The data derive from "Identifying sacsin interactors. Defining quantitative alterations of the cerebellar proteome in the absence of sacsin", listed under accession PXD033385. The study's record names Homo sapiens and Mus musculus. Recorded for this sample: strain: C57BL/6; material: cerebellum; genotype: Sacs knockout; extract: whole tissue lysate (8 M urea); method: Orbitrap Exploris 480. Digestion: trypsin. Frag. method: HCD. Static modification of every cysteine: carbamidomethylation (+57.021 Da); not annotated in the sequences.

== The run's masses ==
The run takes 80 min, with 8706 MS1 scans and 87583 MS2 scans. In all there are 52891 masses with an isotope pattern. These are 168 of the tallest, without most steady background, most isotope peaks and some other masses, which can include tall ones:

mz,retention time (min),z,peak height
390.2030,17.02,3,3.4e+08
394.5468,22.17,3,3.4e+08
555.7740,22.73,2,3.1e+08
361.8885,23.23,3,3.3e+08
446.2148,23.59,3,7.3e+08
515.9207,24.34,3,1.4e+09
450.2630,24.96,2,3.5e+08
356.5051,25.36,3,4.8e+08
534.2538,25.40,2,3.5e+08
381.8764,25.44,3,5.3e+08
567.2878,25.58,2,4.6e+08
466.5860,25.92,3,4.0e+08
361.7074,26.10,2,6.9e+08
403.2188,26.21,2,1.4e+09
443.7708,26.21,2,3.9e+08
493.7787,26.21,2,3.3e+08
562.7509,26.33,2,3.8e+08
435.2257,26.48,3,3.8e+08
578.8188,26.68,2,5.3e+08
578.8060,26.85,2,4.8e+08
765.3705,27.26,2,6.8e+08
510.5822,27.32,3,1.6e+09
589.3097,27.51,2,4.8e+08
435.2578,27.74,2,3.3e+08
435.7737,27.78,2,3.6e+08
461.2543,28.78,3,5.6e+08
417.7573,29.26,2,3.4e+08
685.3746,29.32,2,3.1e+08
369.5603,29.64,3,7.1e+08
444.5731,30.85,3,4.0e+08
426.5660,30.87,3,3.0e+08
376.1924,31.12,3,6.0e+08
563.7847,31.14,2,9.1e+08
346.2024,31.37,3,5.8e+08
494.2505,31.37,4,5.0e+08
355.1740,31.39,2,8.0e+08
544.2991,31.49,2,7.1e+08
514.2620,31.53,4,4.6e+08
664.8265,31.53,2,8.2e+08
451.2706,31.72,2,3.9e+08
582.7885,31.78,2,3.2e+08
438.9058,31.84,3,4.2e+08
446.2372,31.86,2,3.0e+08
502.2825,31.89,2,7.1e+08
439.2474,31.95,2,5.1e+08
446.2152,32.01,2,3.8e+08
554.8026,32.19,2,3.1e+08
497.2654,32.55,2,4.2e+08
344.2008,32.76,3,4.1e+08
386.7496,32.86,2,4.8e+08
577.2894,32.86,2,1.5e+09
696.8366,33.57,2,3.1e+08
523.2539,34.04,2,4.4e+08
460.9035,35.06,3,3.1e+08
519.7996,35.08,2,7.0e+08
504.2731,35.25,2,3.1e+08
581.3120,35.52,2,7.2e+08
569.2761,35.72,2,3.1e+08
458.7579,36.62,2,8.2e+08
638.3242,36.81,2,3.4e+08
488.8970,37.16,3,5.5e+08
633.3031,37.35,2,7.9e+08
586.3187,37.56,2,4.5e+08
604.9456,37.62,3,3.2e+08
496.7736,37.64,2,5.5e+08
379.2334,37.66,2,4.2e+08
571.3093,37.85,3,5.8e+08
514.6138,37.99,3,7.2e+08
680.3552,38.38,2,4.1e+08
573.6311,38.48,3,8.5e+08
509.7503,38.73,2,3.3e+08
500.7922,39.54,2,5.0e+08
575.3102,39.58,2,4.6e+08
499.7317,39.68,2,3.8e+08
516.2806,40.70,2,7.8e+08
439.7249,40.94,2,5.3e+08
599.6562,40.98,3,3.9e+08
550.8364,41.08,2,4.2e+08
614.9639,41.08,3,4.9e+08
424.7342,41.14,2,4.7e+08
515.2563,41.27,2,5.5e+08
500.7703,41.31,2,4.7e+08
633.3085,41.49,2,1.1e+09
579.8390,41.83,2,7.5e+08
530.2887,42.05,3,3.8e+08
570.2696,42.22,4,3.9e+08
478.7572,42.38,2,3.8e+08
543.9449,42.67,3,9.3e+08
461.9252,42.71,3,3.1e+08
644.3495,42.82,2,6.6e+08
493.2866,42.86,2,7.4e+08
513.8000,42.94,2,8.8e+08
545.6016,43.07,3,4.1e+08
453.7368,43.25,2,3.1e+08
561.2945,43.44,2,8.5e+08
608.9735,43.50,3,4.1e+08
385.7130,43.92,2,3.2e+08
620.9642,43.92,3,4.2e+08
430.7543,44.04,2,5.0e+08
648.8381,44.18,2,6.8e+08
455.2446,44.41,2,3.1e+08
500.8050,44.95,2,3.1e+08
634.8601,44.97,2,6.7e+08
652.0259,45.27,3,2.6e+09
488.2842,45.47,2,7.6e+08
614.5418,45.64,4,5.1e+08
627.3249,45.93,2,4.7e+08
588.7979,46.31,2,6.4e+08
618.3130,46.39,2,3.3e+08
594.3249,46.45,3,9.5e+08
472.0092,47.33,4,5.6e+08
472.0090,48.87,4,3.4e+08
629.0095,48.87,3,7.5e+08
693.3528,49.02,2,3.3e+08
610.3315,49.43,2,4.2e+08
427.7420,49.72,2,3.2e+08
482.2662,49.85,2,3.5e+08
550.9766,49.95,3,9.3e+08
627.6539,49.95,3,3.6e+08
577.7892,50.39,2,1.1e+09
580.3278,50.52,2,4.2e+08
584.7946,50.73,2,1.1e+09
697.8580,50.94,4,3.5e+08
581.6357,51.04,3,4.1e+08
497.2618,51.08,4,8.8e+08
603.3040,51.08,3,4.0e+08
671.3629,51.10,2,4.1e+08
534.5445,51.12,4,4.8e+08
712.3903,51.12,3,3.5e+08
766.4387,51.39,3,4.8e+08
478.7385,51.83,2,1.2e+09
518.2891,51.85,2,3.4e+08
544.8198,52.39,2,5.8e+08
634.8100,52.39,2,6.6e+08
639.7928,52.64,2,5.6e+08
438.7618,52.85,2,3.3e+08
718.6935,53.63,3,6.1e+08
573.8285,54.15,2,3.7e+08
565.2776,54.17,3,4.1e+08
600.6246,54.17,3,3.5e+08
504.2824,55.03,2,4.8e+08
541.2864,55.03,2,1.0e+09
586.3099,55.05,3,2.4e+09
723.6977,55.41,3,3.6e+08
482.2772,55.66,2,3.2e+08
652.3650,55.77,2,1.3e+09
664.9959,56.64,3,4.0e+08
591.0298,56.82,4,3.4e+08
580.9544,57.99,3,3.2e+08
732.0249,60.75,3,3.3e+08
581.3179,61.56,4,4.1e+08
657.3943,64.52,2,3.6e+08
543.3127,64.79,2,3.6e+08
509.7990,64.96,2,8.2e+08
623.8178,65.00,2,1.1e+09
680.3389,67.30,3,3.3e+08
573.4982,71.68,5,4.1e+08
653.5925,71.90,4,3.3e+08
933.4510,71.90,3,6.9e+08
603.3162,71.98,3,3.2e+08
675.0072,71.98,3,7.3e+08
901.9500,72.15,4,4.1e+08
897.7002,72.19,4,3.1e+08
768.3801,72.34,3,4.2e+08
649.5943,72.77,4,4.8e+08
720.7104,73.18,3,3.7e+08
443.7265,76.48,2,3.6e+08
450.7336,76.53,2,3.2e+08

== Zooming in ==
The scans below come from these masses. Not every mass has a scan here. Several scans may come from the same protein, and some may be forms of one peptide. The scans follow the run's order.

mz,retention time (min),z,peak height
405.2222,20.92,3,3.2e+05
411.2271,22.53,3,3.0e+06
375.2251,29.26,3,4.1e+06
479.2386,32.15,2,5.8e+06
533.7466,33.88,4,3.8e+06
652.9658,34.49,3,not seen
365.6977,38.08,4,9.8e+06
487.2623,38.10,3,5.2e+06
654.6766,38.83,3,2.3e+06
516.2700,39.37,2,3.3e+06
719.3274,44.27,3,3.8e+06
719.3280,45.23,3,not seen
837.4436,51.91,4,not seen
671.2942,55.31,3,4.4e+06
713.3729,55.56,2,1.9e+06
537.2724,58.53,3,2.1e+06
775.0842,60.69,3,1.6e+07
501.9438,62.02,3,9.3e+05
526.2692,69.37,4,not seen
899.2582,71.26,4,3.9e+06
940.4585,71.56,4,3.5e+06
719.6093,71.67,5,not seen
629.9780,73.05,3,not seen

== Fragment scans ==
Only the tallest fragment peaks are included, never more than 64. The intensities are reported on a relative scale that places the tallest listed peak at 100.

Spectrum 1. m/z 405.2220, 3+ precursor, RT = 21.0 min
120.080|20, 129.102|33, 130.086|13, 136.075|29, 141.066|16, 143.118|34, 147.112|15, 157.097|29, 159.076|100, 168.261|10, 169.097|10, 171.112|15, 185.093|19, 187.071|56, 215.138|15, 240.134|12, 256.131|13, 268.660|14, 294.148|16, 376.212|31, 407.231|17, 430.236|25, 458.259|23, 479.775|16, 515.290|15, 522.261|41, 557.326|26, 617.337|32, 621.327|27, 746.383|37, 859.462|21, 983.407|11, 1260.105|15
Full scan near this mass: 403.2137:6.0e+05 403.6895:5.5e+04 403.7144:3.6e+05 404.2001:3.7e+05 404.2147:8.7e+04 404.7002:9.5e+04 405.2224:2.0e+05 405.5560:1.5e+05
What each peak is:
y1+: 147.11
y6+: 617.34
y7+: 746.38
y8+: 859.46
y8++: 430.24
y9++: 479.78
y10++: 515.29
y11+++: 376.21
b2+: 185.09
b3+: 256.13
y1-H2O+: 129.10
y1-NH3+: 130.09
a2+: 157.10
Leading candidate: SPAVLEAERGGK [near certain]
Source protein: Activator of 90 kDa heat shock protein ATPase homolog 2 (Ahsa2, Q8N9S3)

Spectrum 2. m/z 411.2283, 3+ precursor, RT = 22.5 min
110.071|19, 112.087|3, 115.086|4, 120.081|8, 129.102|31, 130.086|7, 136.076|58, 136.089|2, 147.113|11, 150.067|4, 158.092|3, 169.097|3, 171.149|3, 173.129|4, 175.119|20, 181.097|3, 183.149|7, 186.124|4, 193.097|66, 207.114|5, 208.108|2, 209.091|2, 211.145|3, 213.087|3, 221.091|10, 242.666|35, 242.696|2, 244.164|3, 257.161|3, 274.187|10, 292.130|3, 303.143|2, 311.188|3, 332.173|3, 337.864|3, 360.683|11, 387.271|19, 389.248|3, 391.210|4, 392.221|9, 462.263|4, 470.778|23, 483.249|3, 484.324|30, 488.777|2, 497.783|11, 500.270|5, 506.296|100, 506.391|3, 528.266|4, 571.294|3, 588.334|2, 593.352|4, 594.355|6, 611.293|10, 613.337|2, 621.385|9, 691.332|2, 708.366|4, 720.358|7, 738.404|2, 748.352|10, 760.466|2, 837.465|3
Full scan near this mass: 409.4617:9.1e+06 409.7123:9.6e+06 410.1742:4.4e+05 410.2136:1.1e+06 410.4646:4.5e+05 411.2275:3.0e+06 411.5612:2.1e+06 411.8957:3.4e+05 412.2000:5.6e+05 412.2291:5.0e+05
What each peak is:
y1+: 175.12
y2+: 274.19
y3+: 387.27
y4+: 484.32
y4++: 242.67
y5+: 621.39
y6++: 389.25
y7++: 470.78
y8++: 506.30
y8+++: 337.86
y9+++: 392.22
b2+: 221.09
b3+: 292.13
b5+: 611.29
b6+: 748.35
y1-NH3+: 158.09
y2-NH3+: 257.16
y7-NH3++: 462.26
y8-NH3++: 497.78
a2+: 193.10
a6+: 720.36
int. PL-CO: 183.15
int. PL: 211.15
int. AYR: 391.21
int. AYRH: 528.27
H immonium: 110.07
R-NH3 immonium: 112.09
Y immonium: 136.08
Leading candidate: GYAYRHPLVR [near certain]
Source protein: Gamma-adducin (Add3, Q9QYB5)

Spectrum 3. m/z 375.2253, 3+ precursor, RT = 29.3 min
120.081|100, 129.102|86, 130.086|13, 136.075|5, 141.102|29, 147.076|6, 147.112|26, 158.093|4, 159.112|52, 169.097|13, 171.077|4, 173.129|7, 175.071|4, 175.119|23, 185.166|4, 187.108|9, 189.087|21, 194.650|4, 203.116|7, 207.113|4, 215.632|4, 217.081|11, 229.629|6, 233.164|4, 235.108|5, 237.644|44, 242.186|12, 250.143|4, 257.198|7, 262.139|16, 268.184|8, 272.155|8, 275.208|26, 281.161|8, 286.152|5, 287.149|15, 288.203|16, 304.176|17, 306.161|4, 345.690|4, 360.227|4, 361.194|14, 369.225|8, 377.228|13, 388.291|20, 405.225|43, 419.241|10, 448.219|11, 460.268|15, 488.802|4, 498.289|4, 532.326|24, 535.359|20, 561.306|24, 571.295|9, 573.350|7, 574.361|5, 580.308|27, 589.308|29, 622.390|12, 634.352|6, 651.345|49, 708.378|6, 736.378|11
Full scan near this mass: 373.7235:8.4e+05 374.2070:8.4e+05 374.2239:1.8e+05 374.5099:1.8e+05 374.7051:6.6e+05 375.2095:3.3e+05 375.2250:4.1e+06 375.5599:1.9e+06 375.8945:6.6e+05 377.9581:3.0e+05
What each peak is:
y1+: 147.11
y2+: 275.21
y3+: 388.29
y3++: 194.65
y4+: 535.36
y4++: 268.18
y5+: 622.39
y6++: 360.23
y8++: 488.80
b2+: 304.18
b3+: 405.23
b3++: 203.12
b5+: 589.31
b6+: 736.38
y1-H2O+: 129.10
y1-NH3+: 130.09
y2-H2O+: 257.20
b2-NH3+: 287.15
b5-H2O+: 571.30
b5-H2O++: 286.15
a3+: 377.23
a6+: 708.38
precursor-H2O+++: 369.23
F immonium: 120.08
Leading candidate: FRTPSFLKK [near certain]
Source protein: Gamma-adducin (Add3, Q9QYB5) (or a close relative)

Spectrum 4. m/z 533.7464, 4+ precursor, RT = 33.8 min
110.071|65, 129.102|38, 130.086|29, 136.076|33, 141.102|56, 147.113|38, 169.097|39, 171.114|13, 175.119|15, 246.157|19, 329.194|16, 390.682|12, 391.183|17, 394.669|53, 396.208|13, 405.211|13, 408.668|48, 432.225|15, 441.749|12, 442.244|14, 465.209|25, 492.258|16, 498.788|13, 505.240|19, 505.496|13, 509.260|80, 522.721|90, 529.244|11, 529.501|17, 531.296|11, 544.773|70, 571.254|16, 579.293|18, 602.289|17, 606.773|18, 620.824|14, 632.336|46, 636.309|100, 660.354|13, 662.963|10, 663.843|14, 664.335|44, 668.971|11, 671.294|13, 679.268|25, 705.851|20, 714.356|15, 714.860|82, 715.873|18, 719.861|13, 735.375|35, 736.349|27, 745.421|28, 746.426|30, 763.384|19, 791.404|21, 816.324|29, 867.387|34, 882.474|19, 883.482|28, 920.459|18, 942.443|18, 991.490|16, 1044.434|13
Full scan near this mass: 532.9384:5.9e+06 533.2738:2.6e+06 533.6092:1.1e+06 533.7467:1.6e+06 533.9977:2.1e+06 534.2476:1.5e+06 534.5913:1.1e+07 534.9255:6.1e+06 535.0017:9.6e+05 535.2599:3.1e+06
What each peak is:
y1+: 147.11
y6+: 791.40
y6++: 396.21
y7+: 920.46
y8+: 991.49
y9++: 544.77
y10++: 602.29
b5+: 679.27
b6+: 816.32
b6++: 408.67
b7++: 465.21
b8+: 1044.43
b8++: 522.72
b9++: 571.25
b10++: 606.77
b11++: 671.29
y1-H2O+: 129.10
y1-NH3+: 130.09
precursor-H2O++++: 529.24
precursor-NH3++++: 529.50
H immonium: 110.07
Y immonium: 136.08
Leading candidate: DERYDHLDPAEMERVEK [near certain]
Source protein: Heat shock 70 kDa protein 4L (Hspa4l, P48722)

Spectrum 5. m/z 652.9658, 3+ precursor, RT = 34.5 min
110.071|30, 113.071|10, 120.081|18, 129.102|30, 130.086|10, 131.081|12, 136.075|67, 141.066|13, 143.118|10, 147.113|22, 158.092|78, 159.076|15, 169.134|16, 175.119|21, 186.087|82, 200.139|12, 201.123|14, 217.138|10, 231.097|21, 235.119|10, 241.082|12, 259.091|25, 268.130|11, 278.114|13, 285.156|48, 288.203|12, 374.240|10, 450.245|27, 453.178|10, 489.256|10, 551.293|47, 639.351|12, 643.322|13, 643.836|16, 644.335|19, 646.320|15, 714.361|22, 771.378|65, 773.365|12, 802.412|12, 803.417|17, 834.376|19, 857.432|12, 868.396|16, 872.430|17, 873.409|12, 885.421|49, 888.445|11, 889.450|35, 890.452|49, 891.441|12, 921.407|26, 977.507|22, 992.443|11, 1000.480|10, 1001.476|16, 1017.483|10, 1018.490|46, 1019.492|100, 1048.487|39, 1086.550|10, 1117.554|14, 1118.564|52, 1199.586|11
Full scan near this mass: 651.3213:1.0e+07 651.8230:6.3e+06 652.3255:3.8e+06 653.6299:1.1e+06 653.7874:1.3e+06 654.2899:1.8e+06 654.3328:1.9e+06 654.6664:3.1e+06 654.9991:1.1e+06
What each peak is:
y1+: 175.12
y5+: 646.32
y7+: 834.38
y8+: 921.41
y9+: 992.44
b2+: 159.08
y1-NH3+: 158.09
b2-H2O+: 141.07
a2+: 131.08
Leading candidate: SATLSSTESTASGMQDEVR [very likely]
Source protein: A-kinase anchor protein 12 (Akap12, Q9WTQ5)

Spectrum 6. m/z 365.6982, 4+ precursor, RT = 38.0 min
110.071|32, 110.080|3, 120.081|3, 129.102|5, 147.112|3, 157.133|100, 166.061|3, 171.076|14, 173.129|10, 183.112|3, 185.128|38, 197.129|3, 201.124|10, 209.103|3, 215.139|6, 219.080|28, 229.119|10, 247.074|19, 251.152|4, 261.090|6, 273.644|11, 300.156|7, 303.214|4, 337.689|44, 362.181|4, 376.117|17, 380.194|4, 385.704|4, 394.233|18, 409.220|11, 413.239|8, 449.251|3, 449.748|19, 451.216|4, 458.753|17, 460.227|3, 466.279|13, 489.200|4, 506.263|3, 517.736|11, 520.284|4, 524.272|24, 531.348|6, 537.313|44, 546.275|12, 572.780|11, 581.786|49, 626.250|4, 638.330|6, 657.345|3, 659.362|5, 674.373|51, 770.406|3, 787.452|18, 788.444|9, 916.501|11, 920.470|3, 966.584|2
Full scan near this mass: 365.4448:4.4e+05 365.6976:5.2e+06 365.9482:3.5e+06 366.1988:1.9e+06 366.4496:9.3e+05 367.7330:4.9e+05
What each peak is:
y1+: 147.11
y2+: 303.21
y3+: 466.28
y4+: 537.31
y5+: 674.37
y5++: 337.69
y6+: 787.45
y6++: 394.23
y7+: 916.50
y7++: 458.75
y8++: 524.27
y9++: 581.79
y10++: 638.33
b2+: 185.13
b4+: 413.24
y1-H2O+: 129.10
y3-NH3+: 449.25
y4-NH3+: 520.28
y7-H2O++: 449.75
y9-H2O++: 572.78
a2+: 157.13
int. LD-CO: 201.12
int. HA: 209.10
int. DM-CO: 219.08
int. LD: 229.12
int. DM: 247.07
int. IH: 251.15
int. ME: 261.09
int. ALD: 300.16
int. EIH-H2O: 362.18
int. DME: 376.12
int. EIH: 380.19
int. LDME: 489.20
H immonium: 110.07
Leading candidate: LALDMEIHAYRK [near certain]
Source protein: Prelamin-A/C (Lmna, P48678)

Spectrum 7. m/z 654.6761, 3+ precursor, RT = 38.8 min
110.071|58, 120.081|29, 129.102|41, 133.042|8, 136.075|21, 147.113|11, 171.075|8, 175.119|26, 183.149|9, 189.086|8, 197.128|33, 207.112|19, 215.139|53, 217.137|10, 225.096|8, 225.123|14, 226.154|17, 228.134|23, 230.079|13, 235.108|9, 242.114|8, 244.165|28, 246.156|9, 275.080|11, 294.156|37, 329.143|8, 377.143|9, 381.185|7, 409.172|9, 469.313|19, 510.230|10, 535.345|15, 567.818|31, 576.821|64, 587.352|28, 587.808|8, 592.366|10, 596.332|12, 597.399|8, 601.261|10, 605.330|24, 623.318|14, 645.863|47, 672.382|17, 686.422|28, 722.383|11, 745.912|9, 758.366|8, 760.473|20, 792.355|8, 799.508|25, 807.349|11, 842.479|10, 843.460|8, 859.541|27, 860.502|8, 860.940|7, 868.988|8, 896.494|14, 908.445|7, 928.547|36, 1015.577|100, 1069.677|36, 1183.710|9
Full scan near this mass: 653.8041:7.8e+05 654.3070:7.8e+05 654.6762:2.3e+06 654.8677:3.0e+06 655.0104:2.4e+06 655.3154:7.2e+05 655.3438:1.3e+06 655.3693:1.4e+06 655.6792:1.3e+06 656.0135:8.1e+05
What each peak is:
y1+: 147.11
y2+: 244.17
y4+: 469.31
y6+: 760.47
y7+: 859.54
y9+: 1069.68
y9++: 535.35
y10+: 1183.71
y10++: 592.37
y11++: 672.38
y12++: 745.91
y1-H2O+: 129.10
y2-H2O+: 226.15
b2-H2O+: 225.12
b5-H2O+: 601.26
a2+: 215.14
int. DNF: 377.14
F immonium: 120.08
C(cam) immonium: 133.04
Y immonium: 136.08
Leading candidate: ELDNFCNPIVYKPKPK [near certain]
Source protein: Heat shock 70 kDa protein 4L (Hspa4l, P48722)

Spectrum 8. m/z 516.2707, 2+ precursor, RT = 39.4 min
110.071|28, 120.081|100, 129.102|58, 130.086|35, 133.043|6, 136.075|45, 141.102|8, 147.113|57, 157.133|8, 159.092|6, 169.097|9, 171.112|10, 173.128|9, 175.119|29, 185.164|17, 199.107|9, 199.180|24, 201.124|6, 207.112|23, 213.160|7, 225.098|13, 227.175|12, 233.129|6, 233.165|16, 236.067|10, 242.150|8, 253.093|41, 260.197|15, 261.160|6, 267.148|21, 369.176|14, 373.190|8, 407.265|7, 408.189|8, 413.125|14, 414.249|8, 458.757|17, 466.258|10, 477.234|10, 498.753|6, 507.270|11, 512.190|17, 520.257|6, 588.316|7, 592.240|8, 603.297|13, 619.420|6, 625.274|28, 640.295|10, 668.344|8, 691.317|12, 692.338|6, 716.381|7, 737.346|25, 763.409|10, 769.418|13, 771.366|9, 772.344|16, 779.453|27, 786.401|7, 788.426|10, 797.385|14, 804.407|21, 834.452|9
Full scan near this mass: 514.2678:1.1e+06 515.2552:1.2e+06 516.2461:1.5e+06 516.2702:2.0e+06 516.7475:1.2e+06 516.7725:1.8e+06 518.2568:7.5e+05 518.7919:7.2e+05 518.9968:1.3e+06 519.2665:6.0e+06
What each peak is:
y1+: 147.11
y2+: 260.20
y3+: 407.27
y5+: 619.42
y6+: 779.45
y7++: 458.76
b2+: 253.09
b3+: 413.13
b4+: 512.19
b5+: 625.27
b6+: 772.34
y1-H2O+: 129.10
y1-NH3+: 130.09
a2+: 225.10
precursor-H2O++: 507.27
int. VL-CO: 185.16
int. VL: 213.16
int. LF-CO: 233.17
int. LF: 261.16
int. CVL: 373.19
int. CVLF: 520.26
H immonium: 110.07
F immonium: 120.08
C(cam) immonium: 133.04
Leading candidate: DHCVLFLK [near certain]
Source protein: Prolyl endopeptidase-like (Prepl, Q8C167)

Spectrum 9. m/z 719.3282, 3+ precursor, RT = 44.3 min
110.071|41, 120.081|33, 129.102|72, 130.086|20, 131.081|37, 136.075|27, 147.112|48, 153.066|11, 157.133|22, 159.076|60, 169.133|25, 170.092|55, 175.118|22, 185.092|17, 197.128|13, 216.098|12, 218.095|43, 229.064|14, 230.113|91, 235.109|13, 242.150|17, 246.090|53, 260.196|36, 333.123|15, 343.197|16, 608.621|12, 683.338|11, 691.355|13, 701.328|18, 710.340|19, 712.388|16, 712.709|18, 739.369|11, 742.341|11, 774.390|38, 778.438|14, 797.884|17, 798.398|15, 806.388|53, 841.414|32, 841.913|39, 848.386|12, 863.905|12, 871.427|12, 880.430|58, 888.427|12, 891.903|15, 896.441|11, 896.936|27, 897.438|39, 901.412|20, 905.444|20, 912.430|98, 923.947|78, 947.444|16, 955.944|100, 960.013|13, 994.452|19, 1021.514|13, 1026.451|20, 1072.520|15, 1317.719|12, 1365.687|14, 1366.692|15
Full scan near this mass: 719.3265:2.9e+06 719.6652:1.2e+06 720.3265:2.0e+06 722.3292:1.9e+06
What each peak is:
y1+: 147.11
y5+: 691.36
y12++: 806.39
y13++: 863.91
y14++: 912.43
y14+++: 608.62
y15++: 955.94
b2+: 246.09
b3+: 333.12
y1-H2O+: 129.10
y1-NH3+: 130.09
y6-CH4SO+: 774.39
y14-CH4SO++: 880.43
y15-CH4SO++: 923.95
b2-NH3+: 229.06
a2+: 218.10
F immonium: 120.08
Leading candidate: NMSPDLRQDFNM[Oxidation]MEQRK [very likely]
Source protein: Gamma-adducin (Add3, Q9QYB5)

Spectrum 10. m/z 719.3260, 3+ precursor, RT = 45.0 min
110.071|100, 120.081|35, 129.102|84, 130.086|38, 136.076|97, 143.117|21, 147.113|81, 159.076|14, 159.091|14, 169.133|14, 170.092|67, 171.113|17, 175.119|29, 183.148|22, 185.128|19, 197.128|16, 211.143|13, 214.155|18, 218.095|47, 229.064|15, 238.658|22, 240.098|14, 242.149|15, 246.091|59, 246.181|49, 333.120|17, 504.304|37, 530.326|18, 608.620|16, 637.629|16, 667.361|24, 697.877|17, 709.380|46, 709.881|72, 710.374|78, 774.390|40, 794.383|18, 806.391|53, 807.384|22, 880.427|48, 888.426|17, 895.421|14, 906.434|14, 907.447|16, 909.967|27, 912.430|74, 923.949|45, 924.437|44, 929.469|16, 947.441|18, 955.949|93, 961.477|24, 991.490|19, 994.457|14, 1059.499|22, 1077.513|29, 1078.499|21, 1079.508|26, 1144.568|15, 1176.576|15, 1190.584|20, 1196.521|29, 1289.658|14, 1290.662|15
What each peak is:
y1+: 147.11
y12++: 806.39
y14++: 912.43
y14+++: 608.62
y15++: 955.95
y15+++: 637.63
b2+: 246.09
b3+: 333.12
y1-H2O+: 129.10
y1-NH3+: 130.09
y6-CH4SO+: 774.39
y9-H2O+: 1196.52
y14-CH4SO++: 880.43
y15-CH4SO++: 923.95
y15-NH3++: 947.44
b2-NH3+: 229.06
b8-H2O+: 924.44
a2+: 218.10
F immonium: 120.08
Leading candidate: NMSPDLRQDFNM[Oxidation]MEQRK [toss-up] / NMSPDLRQDFNMM[Oxidation]EQRK [toss-up]
The fragments leave the site open.
Source protein: Gamma-adducin (Add3, Q9QYB5)

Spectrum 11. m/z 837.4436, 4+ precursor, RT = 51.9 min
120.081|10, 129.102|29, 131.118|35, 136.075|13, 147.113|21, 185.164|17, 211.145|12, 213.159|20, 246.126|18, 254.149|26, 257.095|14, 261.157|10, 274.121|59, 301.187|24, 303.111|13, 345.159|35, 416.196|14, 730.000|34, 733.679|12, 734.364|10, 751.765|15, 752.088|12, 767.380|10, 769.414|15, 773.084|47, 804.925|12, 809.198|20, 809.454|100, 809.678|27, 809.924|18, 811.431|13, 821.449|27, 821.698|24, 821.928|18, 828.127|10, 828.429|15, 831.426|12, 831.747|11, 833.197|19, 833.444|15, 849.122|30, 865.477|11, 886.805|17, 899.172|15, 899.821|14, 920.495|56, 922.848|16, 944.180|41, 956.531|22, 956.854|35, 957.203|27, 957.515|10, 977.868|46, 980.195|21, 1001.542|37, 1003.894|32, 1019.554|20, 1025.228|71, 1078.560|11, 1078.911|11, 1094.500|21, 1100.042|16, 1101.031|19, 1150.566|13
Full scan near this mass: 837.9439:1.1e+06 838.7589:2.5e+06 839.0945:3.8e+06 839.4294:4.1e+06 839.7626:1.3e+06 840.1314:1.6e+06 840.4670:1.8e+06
What each peak is:
y1+: 147.11
y2+: 261.16
y20+++: 773.08
y21+++: 811.43
y22+++: 849.12
y23+++: 886.81
y24+++: 920.50
y25+++: 944.18
y26+++: 977.87
y27+++: 1001.54
y28+++: 1025.23
y29+++: 1078.56
b2+: 274.12
b3+: 345.16
b4+: 416.20
b15++: 828.43
y1-H2O+: 129.10
a2+: 246.13
precursor-CH4SO++++: 821.45
precursor-NH3++++: 833.20
int. CAA: 303.11
precursor-CH4SO++++ 13C: 821.70
precursor-NH3++++ 13C: 833.44
Leading candidate: LCAATATILDKPEDRVSVTIRPGM[Oxidation]TLLM[Oxidation]NK [very likely]
Source protein: D-dopachrome decarboxylase (Ddt, O35215)

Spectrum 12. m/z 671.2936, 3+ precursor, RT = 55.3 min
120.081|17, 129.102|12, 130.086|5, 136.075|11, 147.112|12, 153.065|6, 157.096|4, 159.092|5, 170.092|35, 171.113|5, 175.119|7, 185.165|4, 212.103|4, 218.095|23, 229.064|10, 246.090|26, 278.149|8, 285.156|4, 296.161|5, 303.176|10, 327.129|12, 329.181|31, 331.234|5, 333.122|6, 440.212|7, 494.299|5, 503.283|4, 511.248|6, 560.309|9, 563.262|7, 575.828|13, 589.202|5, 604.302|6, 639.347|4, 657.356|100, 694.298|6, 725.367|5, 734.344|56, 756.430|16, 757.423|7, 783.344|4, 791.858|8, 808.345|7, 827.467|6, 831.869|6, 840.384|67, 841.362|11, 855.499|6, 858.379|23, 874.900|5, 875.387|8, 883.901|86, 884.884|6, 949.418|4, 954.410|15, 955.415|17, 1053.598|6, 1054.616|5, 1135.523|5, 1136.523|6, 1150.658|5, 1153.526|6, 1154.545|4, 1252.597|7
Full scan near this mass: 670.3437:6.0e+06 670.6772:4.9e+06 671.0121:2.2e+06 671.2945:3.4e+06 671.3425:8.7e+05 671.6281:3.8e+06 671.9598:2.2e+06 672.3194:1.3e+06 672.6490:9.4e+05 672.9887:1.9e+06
Relative to scan 9, the neutral mass is about 144.10 Da lighter. Shared peaks include scan 9's b2+ and b3+. Shifted by that mass, divided by the ion's charge: that scan's y12++ to 734.34 (y11++ here), y13++ to 791.86 (y12++ here), y14++ to 840.38 (y13++ here), y15++ to 883.90 (y14++ here).
What each peak is:
y1+: 175.12
y2+: 303.18
y4+: 563.26
y5+: 694.30
y6+: 808.35
y7+: 955.42
y11++: 734.34
y12++: 791.86
y13++: 840.38
y14++: 883.90
y15++: 949.42
b2+: 246.09
b3+: 333.12
y12-NH3++: 783.34
y13-NH3++: 831.87
y14-H2O++: 874.90
y14-NH3++: 875.39
b2-NH3+: 229.06
a2+: 218.10
F immonium: 120.08
Leading candidate: NMSPDLRQDFNMMEQR [near certain]
Source protein: Gamma-adducin (Add3, Q9QYB5)

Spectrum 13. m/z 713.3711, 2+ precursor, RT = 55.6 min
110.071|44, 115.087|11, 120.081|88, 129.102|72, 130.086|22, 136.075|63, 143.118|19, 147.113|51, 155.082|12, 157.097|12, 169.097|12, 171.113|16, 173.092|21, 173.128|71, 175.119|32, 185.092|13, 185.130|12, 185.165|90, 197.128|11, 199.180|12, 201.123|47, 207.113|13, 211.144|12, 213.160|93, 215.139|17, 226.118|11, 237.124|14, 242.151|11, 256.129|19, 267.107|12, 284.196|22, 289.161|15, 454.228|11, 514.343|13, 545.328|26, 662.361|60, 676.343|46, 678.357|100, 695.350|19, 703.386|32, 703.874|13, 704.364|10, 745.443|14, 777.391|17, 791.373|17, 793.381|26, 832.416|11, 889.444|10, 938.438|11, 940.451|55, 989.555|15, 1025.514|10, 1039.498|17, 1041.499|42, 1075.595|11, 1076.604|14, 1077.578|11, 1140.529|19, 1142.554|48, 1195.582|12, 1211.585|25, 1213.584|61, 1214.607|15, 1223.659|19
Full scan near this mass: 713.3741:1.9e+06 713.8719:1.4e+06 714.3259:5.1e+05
What each peak is:
y1+: 175.12
y3+: 289.16
y6+: 678.36
y7+: 793.38
y8+: 940.45
y9+: 1041.50
y10+: 1142.55
y11+: 1213.58
b2+: 213.16
b3+: 284.20
y11-H2O+: 1195.58
a2+: 185.17
precursor-H2O++: 704.36
int. LG-CO: 143.12
int. AT-H2O: 155.08
int. LG: 171.11
int. AT: 173.09
int. LA: 185.13
F immonium: 120.08
Y immonium: 136.08
Leading candidate: VLATTFDP[Oxidation]YLGGR [likely]
Source protein: Heat shock 70 kDa protein 4L (Hspa4l, P48722), if the peptide is right

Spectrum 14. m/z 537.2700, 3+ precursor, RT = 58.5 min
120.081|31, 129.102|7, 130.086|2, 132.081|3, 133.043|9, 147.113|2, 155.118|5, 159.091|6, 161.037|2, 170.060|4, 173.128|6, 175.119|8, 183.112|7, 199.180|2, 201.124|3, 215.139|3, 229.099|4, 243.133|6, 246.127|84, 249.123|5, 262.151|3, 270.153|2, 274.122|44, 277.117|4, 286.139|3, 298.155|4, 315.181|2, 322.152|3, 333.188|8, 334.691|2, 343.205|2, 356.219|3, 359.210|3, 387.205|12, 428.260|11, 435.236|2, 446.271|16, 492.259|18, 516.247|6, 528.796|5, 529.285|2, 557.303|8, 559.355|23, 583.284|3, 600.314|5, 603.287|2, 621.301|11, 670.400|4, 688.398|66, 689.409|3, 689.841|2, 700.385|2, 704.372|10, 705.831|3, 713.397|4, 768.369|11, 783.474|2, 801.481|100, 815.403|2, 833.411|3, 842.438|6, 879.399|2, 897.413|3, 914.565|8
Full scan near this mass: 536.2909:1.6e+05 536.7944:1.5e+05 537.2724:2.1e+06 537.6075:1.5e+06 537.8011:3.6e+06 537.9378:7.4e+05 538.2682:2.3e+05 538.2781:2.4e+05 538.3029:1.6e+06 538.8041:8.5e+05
What each peak is:
y1+: 175.12
y2+: 322.15
y3+: 435.24
y4+: 492.26
y5+: 621.30
y6+: 768.37
y7+: 897.41
b2+: 315.18
b5+: 600.31
b6+: 713.40
b7+: 842.44
y4-CH4SO+: 428.26
y5-CH4SO+: 557.30
y5-H2O+: 603.29
y6-CH4SO+: 704.37
y7-CH4SO+: 833.41
y7-H2O+: 879.40
b2-NH3+: 298.16
b5-NH3+: 583.28
F immonium: 120.08
W immonium: 159.09
Leading candidate: WKVGEIEFEGLM[Oxidation]R [near certain]
Source protein: Gamma-adducin (Add3, Q9QYB5)
Further peaks fit a co-eluting peptide: CLIEILASR [z=2] - y2+ 262.15, b2+ 274.12, y3+ 333.19, b3+ 387.21, y4+ 446.27, b4+ 516.25, y5+ 559.36, y6+ 688.40, y7+ 801.48, y8+ 914.57

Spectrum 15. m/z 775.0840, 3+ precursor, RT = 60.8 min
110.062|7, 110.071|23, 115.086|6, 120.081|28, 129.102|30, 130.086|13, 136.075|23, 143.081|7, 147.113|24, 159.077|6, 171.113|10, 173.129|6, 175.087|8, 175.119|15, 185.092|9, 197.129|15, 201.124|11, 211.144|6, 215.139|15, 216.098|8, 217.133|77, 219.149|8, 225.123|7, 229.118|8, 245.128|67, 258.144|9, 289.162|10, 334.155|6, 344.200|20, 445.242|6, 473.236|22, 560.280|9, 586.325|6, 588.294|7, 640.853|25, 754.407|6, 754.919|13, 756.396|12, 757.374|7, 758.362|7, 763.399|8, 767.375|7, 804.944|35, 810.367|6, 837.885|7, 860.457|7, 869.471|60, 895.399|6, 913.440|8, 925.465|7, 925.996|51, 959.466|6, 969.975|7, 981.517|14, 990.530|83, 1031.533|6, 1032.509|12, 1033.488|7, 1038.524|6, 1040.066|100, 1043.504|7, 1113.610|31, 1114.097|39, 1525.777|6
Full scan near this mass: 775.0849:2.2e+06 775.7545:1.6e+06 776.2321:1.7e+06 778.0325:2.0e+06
What each peak is:
y1+: 175.12
y2+: 289.16
y7+: 756.40
y8+: 869.47
y12++: 640.85
y14++: 754.41
y15++: 804.94
y17++: 926.00
y18++: 990.53
y19++: 1040.07
y20++: 1113.61
b2+: 245.13
b3+: 344.20
b4+: 473.24
b5+: 586.33
y16-H2O++: 860.46
y18-H2O++: 981.52
y19-NH3++: 1031.53
b8-NH3+: 913.44
a2+: 217.13
a4+: 445.24
int. AS: 159.08
int. GL: 171.11
int. VE-CO: 201.12
int. LP: 211.14
int. TN: 216.10
int. VE: 229.12
F immonium: 120.08
Leading candidate: PFVELETNLPASRIPAGLENR [near certain]
Source protein: D-dopachrome decarboxylase (Ddt, O35215)

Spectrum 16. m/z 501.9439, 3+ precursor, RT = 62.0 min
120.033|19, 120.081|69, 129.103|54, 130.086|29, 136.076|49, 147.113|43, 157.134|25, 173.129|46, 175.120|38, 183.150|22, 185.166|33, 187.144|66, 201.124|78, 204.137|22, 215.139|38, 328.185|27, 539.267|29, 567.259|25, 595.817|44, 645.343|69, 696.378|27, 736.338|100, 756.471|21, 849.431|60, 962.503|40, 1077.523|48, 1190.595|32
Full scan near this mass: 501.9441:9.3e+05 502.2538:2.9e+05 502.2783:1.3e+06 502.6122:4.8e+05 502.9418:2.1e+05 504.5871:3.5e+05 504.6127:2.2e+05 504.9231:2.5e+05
What each peak is:
y1+: 147.11
y2+: 204.14
y6+: 736.34
y7+: 849.43
y8+: 962.50
y9+: 1077.52
y9++: 539.27
y10++: 595.82
y11++: 645.34
b2+: 215.14
y1-H2O+: 129.10
y1-NH3+: 130.09
a2+: 187.14
int. TV-CO: 173.13
int. TV: 201.12
int. VLD: 328.19
Leading candidate: ITVLDLISCREGK [near certain]
Source protein: Dual specificity protein phosphatase 10 (Dusp10, Q9ESS0)

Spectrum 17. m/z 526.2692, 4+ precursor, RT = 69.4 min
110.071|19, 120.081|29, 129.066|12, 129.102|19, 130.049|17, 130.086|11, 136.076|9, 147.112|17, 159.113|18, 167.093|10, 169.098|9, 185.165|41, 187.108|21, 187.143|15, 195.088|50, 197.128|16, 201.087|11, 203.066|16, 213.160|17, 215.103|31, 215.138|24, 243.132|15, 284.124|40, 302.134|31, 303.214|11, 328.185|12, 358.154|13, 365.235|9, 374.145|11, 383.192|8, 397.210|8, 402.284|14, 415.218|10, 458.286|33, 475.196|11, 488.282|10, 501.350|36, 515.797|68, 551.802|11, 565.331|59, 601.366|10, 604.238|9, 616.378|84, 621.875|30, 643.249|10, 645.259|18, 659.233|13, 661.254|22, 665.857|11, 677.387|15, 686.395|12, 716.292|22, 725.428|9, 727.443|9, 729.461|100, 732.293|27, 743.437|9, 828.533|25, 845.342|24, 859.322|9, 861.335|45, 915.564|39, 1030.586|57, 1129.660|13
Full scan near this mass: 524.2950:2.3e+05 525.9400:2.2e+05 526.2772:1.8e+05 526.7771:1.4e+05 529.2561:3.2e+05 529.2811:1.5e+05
What each peak is:
y1+: 147.11
y3++: 187.14
y5+: 616.38
y6+: 729.46
y6++: 365.24
y7+: 828.53
b2+: 243.13
b3+: 358.15
y1-H2O+: 129.10
y1-NH3+: 130.09
a2+: 215.14
F immonium: 120.08
Y immonium: 136.08
Leading candidate: LEDDFDEYIMVIENIIK picked at isotope +3 [likely]
Source protein: Complement C3 (C3, Q2UVX4, Bos taurus), a common contaminant, if the peptide is right

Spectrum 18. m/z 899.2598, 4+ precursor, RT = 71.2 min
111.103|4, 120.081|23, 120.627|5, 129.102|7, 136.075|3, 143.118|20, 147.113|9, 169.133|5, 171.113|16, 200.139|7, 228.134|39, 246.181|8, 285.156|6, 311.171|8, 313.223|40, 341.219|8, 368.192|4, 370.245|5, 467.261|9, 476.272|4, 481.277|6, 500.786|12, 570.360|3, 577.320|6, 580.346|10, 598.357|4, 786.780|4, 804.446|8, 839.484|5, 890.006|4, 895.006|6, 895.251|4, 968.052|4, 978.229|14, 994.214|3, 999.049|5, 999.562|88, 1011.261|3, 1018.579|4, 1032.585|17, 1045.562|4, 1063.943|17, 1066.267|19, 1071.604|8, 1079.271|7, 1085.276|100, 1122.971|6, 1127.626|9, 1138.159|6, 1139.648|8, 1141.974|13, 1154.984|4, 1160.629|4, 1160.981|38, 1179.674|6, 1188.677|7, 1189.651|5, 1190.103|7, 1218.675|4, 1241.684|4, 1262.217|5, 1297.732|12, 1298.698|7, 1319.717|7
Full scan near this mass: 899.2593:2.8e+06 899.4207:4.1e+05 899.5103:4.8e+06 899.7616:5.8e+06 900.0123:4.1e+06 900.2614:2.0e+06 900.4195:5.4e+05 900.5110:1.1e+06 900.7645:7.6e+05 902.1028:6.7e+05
What each peak is:
y1+: 147.11
y2+: 246.18
y4+: 476.27
y5+: 577.32
y7+: 804.45
y9++: 500.79
y10+: 1071.60
y11+: 1218.68
y12+: 1319.72
y28+++: 999.56
y29+++: 1032.59
y30+++: 1066.27
y31+++: 1085.28
y32+++: 1122.97
y33+++: 1141.97
y34+++: 1160.98
b2+: 171.11
b3+: 228.13
b4+: 341.22
b7+: 598.36
b23++: 1138.16
b24++: 1188.68
b25++: 1262.22
b26++: 1297.73
y1-H2O+: 129.10
b6-H2O+: 481.28
b7-H2O+: 580.35
b24-H2O++: 1179.67
a2+: 143.12
a3+: 200.14
a4+: 313.22
a7+: 570.36
precursor-NH3++++: 895.01
int. GGIG: 285.16
int. PVN: 311.17
F immonium: 120.08
precursor-NH3++++ 13C: 895.25
Leading candidate: IGGIGTVPVGRVETGILRPGM[Oxidation]VVTFAPVNITTEVK [very likely]
Source protein: Elongation factor 1-alpha 2 (Eef1a2, P62631)

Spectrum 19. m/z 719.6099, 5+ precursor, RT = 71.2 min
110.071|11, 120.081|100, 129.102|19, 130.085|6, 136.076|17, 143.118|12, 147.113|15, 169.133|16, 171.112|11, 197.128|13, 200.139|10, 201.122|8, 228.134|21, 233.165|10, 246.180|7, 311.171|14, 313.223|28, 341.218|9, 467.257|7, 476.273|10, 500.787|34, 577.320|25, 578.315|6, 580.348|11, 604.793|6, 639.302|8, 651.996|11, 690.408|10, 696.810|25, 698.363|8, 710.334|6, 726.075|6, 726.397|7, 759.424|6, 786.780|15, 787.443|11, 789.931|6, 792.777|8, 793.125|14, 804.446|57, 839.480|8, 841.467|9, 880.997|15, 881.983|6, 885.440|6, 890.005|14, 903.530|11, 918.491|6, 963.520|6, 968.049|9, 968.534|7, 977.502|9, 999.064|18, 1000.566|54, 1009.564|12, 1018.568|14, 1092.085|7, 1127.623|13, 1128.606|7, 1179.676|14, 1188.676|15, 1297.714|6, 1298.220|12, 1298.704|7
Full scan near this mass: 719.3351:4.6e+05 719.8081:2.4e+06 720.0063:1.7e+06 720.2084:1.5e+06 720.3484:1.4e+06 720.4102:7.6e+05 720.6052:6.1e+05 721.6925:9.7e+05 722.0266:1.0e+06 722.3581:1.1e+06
Same neutral mass as scan 18, at another charge and at about the same time. The peaks in common include scan 18's b24++, b26++, y1+, y2+, y4+, y5+, y7+ and y9++.
What each peak is:
y1+: 147.11
y2+: 246.18
y4+: 476.27
y5+: 577.32
y6+: 690.41
y7+: 804.45
y9+: 1000.57
y9++: 500.79
y14++: 759.42
b2+: 171.11
b3+: 228.13
b4+: 341.22
b22+++: 726.08
b24++: 1188.68
b24+++: 792.78
b26++: 1297.71
y1-H2O+: 129.10
y1-NH3+: 130.09
b7-H2O+: 580.35
b24-H2O++: 1179.68
a2+: 143.12
a3+: 200.14
a4+: 313.22
int. VP-CO: 169.13
int. VP: 197.13
int. TV: 201.12
int. PVN: 311.17
F immonium: 120.08
b26++ 13C: 1298.22
Leading candidate: IGGIGTVPVGRVETGILRPGM[Oxidation]VVTFAPVNITTEVK [very likely]
Source protein: Elongation factor 1-alpha 2 (Eef1a2, P62631)

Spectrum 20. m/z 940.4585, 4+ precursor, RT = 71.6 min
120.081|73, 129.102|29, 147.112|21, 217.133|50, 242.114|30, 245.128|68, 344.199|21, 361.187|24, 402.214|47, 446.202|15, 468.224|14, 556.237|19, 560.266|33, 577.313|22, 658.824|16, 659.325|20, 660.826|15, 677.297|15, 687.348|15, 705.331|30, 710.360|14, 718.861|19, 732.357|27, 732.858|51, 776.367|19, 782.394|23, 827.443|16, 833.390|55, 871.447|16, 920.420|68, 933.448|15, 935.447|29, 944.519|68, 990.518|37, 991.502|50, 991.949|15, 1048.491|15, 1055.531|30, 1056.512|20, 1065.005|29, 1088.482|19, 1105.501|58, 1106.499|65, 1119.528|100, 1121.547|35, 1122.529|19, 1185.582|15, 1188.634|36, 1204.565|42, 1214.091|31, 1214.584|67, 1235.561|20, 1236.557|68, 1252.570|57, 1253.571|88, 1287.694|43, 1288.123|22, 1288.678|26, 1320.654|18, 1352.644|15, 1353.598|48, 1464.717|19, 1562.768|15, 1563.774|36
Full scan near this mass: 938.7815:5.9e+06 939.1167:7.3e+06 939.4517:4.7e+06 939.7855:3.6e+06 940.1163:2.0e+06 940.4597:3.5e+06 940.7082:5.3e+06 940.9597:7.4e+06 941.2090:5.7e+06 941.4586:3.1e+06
What each peak is:
y1+: 147.11
y4+: 577.31
y7+: 935.45
y7++: 468.22
y9+: 1119.53
y9++: 560.27
y21++: 1236.56
b9+: 944.52
b11+: 1188.63
b12+: 1287.69
b24++: 1320.65
y1-H2O+: 129.10
y7-CH4SO+: 871.45
y9-CH4SO+: 1055.53
y21-CH4SO++: 1204.57
b8-H2O+: 827.44
int. VPF: 344.20
int. YNPA: 446.20
F immonium: 120.08
Leading candidate: KIGYNPATVPFVPISGWHGDNM[Oxidation]LEPSPNM[Oxidation]PWFK [toss-up]
Source protein: Elongation factor 1-alpha 2 (Eef1a2, P62631), if the peptide is right

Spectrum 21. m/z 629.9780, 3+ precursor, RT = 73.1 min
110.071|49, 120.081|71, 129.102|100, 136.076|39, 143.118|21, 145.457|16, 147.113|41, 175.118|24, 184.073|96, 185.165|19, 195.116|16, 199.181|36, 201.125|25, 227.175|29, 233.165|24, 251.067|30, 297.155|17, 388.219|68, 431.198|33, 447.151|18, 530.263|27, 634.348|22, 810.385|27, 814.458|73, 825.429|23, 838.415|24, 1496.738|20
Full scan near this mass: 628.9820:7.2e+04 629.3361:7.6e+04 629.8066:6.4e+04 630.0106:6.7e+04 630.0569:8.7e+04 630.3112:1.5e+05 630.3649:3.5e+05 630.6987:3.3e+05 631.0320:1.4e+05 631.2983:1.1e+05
What each peak is: no ion series assigned
Leading candidate: unidentified

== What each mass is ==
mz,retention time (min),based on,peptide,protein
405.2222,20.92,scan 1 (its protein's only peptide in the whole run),SPAVLEAERGGK,Ahsa2 (rests on one peptide)
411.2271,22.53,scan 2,GYAYRHPLVR,Add3
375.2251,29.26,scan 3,FRTPSFLKK,Add3 (or a close relative)
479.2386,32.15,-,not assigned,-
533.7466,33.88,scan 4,DERYDHLDPAEMERVEK,Hspa4l
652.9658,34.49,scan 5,SATLSSTESTASGMQDEVR,Akap12
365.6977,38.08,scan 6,LALDMEIHAYRK,Lmna
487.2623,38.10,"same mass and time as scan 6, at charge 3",LALDMEIHAYRK,Lmna
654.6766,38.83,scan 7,ELDNFCNPIVYKPKPK,Hspa4l
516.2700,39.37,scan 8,DHCVLFLK,Prepl
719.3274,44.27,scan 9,NMSPDLRQDFNM[Oxidation]MEQRK,Add3
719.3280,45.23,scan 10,NMSPDLRQDFNM[Oxidation]MEQRK (site uncertain),Add3
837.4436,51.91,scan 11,LCAATATILDKPEDRVSVTIRPGM[Oxidation]TLLM[Oxidation]NK,Ddt
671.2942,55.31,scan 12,NMSPDLRQDFNMMEQR,Add3
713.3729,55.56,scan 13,VLATTFDP[Oxidation]YLGGR (uncertain),"Hspa4l, if the peptide is right"
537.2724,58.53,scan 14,WKVGEIEFEGLM[Oxidation]R,Add3
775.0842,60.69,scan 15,PFVELETNLPASRIPAGLENR,Ddt
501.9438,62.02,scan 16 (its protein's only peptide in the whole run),ITVLDLISCREGK,Dusp10 (rests on one peptide)
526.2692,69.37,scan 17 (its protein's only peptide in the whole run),LEDDFDEYIMVIENIIK picked at isotope +3 (uncertain),"C3 of Bos taurus, a contaminant, if the peptide is right (rests on one peptide)"
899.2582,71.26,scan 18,IGGIGTVPVGRVETGILRPGM[Oxidation]VVTFAPVNITTEVK,Eef1a2
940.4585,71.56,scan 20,KIGYNPATVPFVPISGWHGDNM[Oxidation]LEPSPNM[Oxidation]PWFK (uncertain),"Eef1a2, if the peptide is right"
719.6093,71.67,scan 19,IGGIGTVPVGRVETGILRPGM[Oxidation]VVTFAPVNITTEVK,Eef1a2
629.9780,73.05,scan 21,not assigned,-

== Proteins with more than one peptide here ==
- Scans 2, 3, 9, 10, 12 and 14: 5 peptides of Gamma-adducin (Add3, Q9QYB5). These scans cover residues 40-56, 364-376, 386-395 and 689-697 of its 706 residues. 1 of the peptides could also come from a close relative.
- Scans 4 and 7: 2 peptides of Heat shock 70 kDa protein 4L (Hspa4l, P48722). These scans cover residues 723-739 and 777-792 of its 838 residues. Scan 13 may belong here too.
- Scans 11 and 15: 2 peptides of D-dopachrome decarboxylase (Ddt, O35215). These scans cover residues 2-52 of its 118 residues.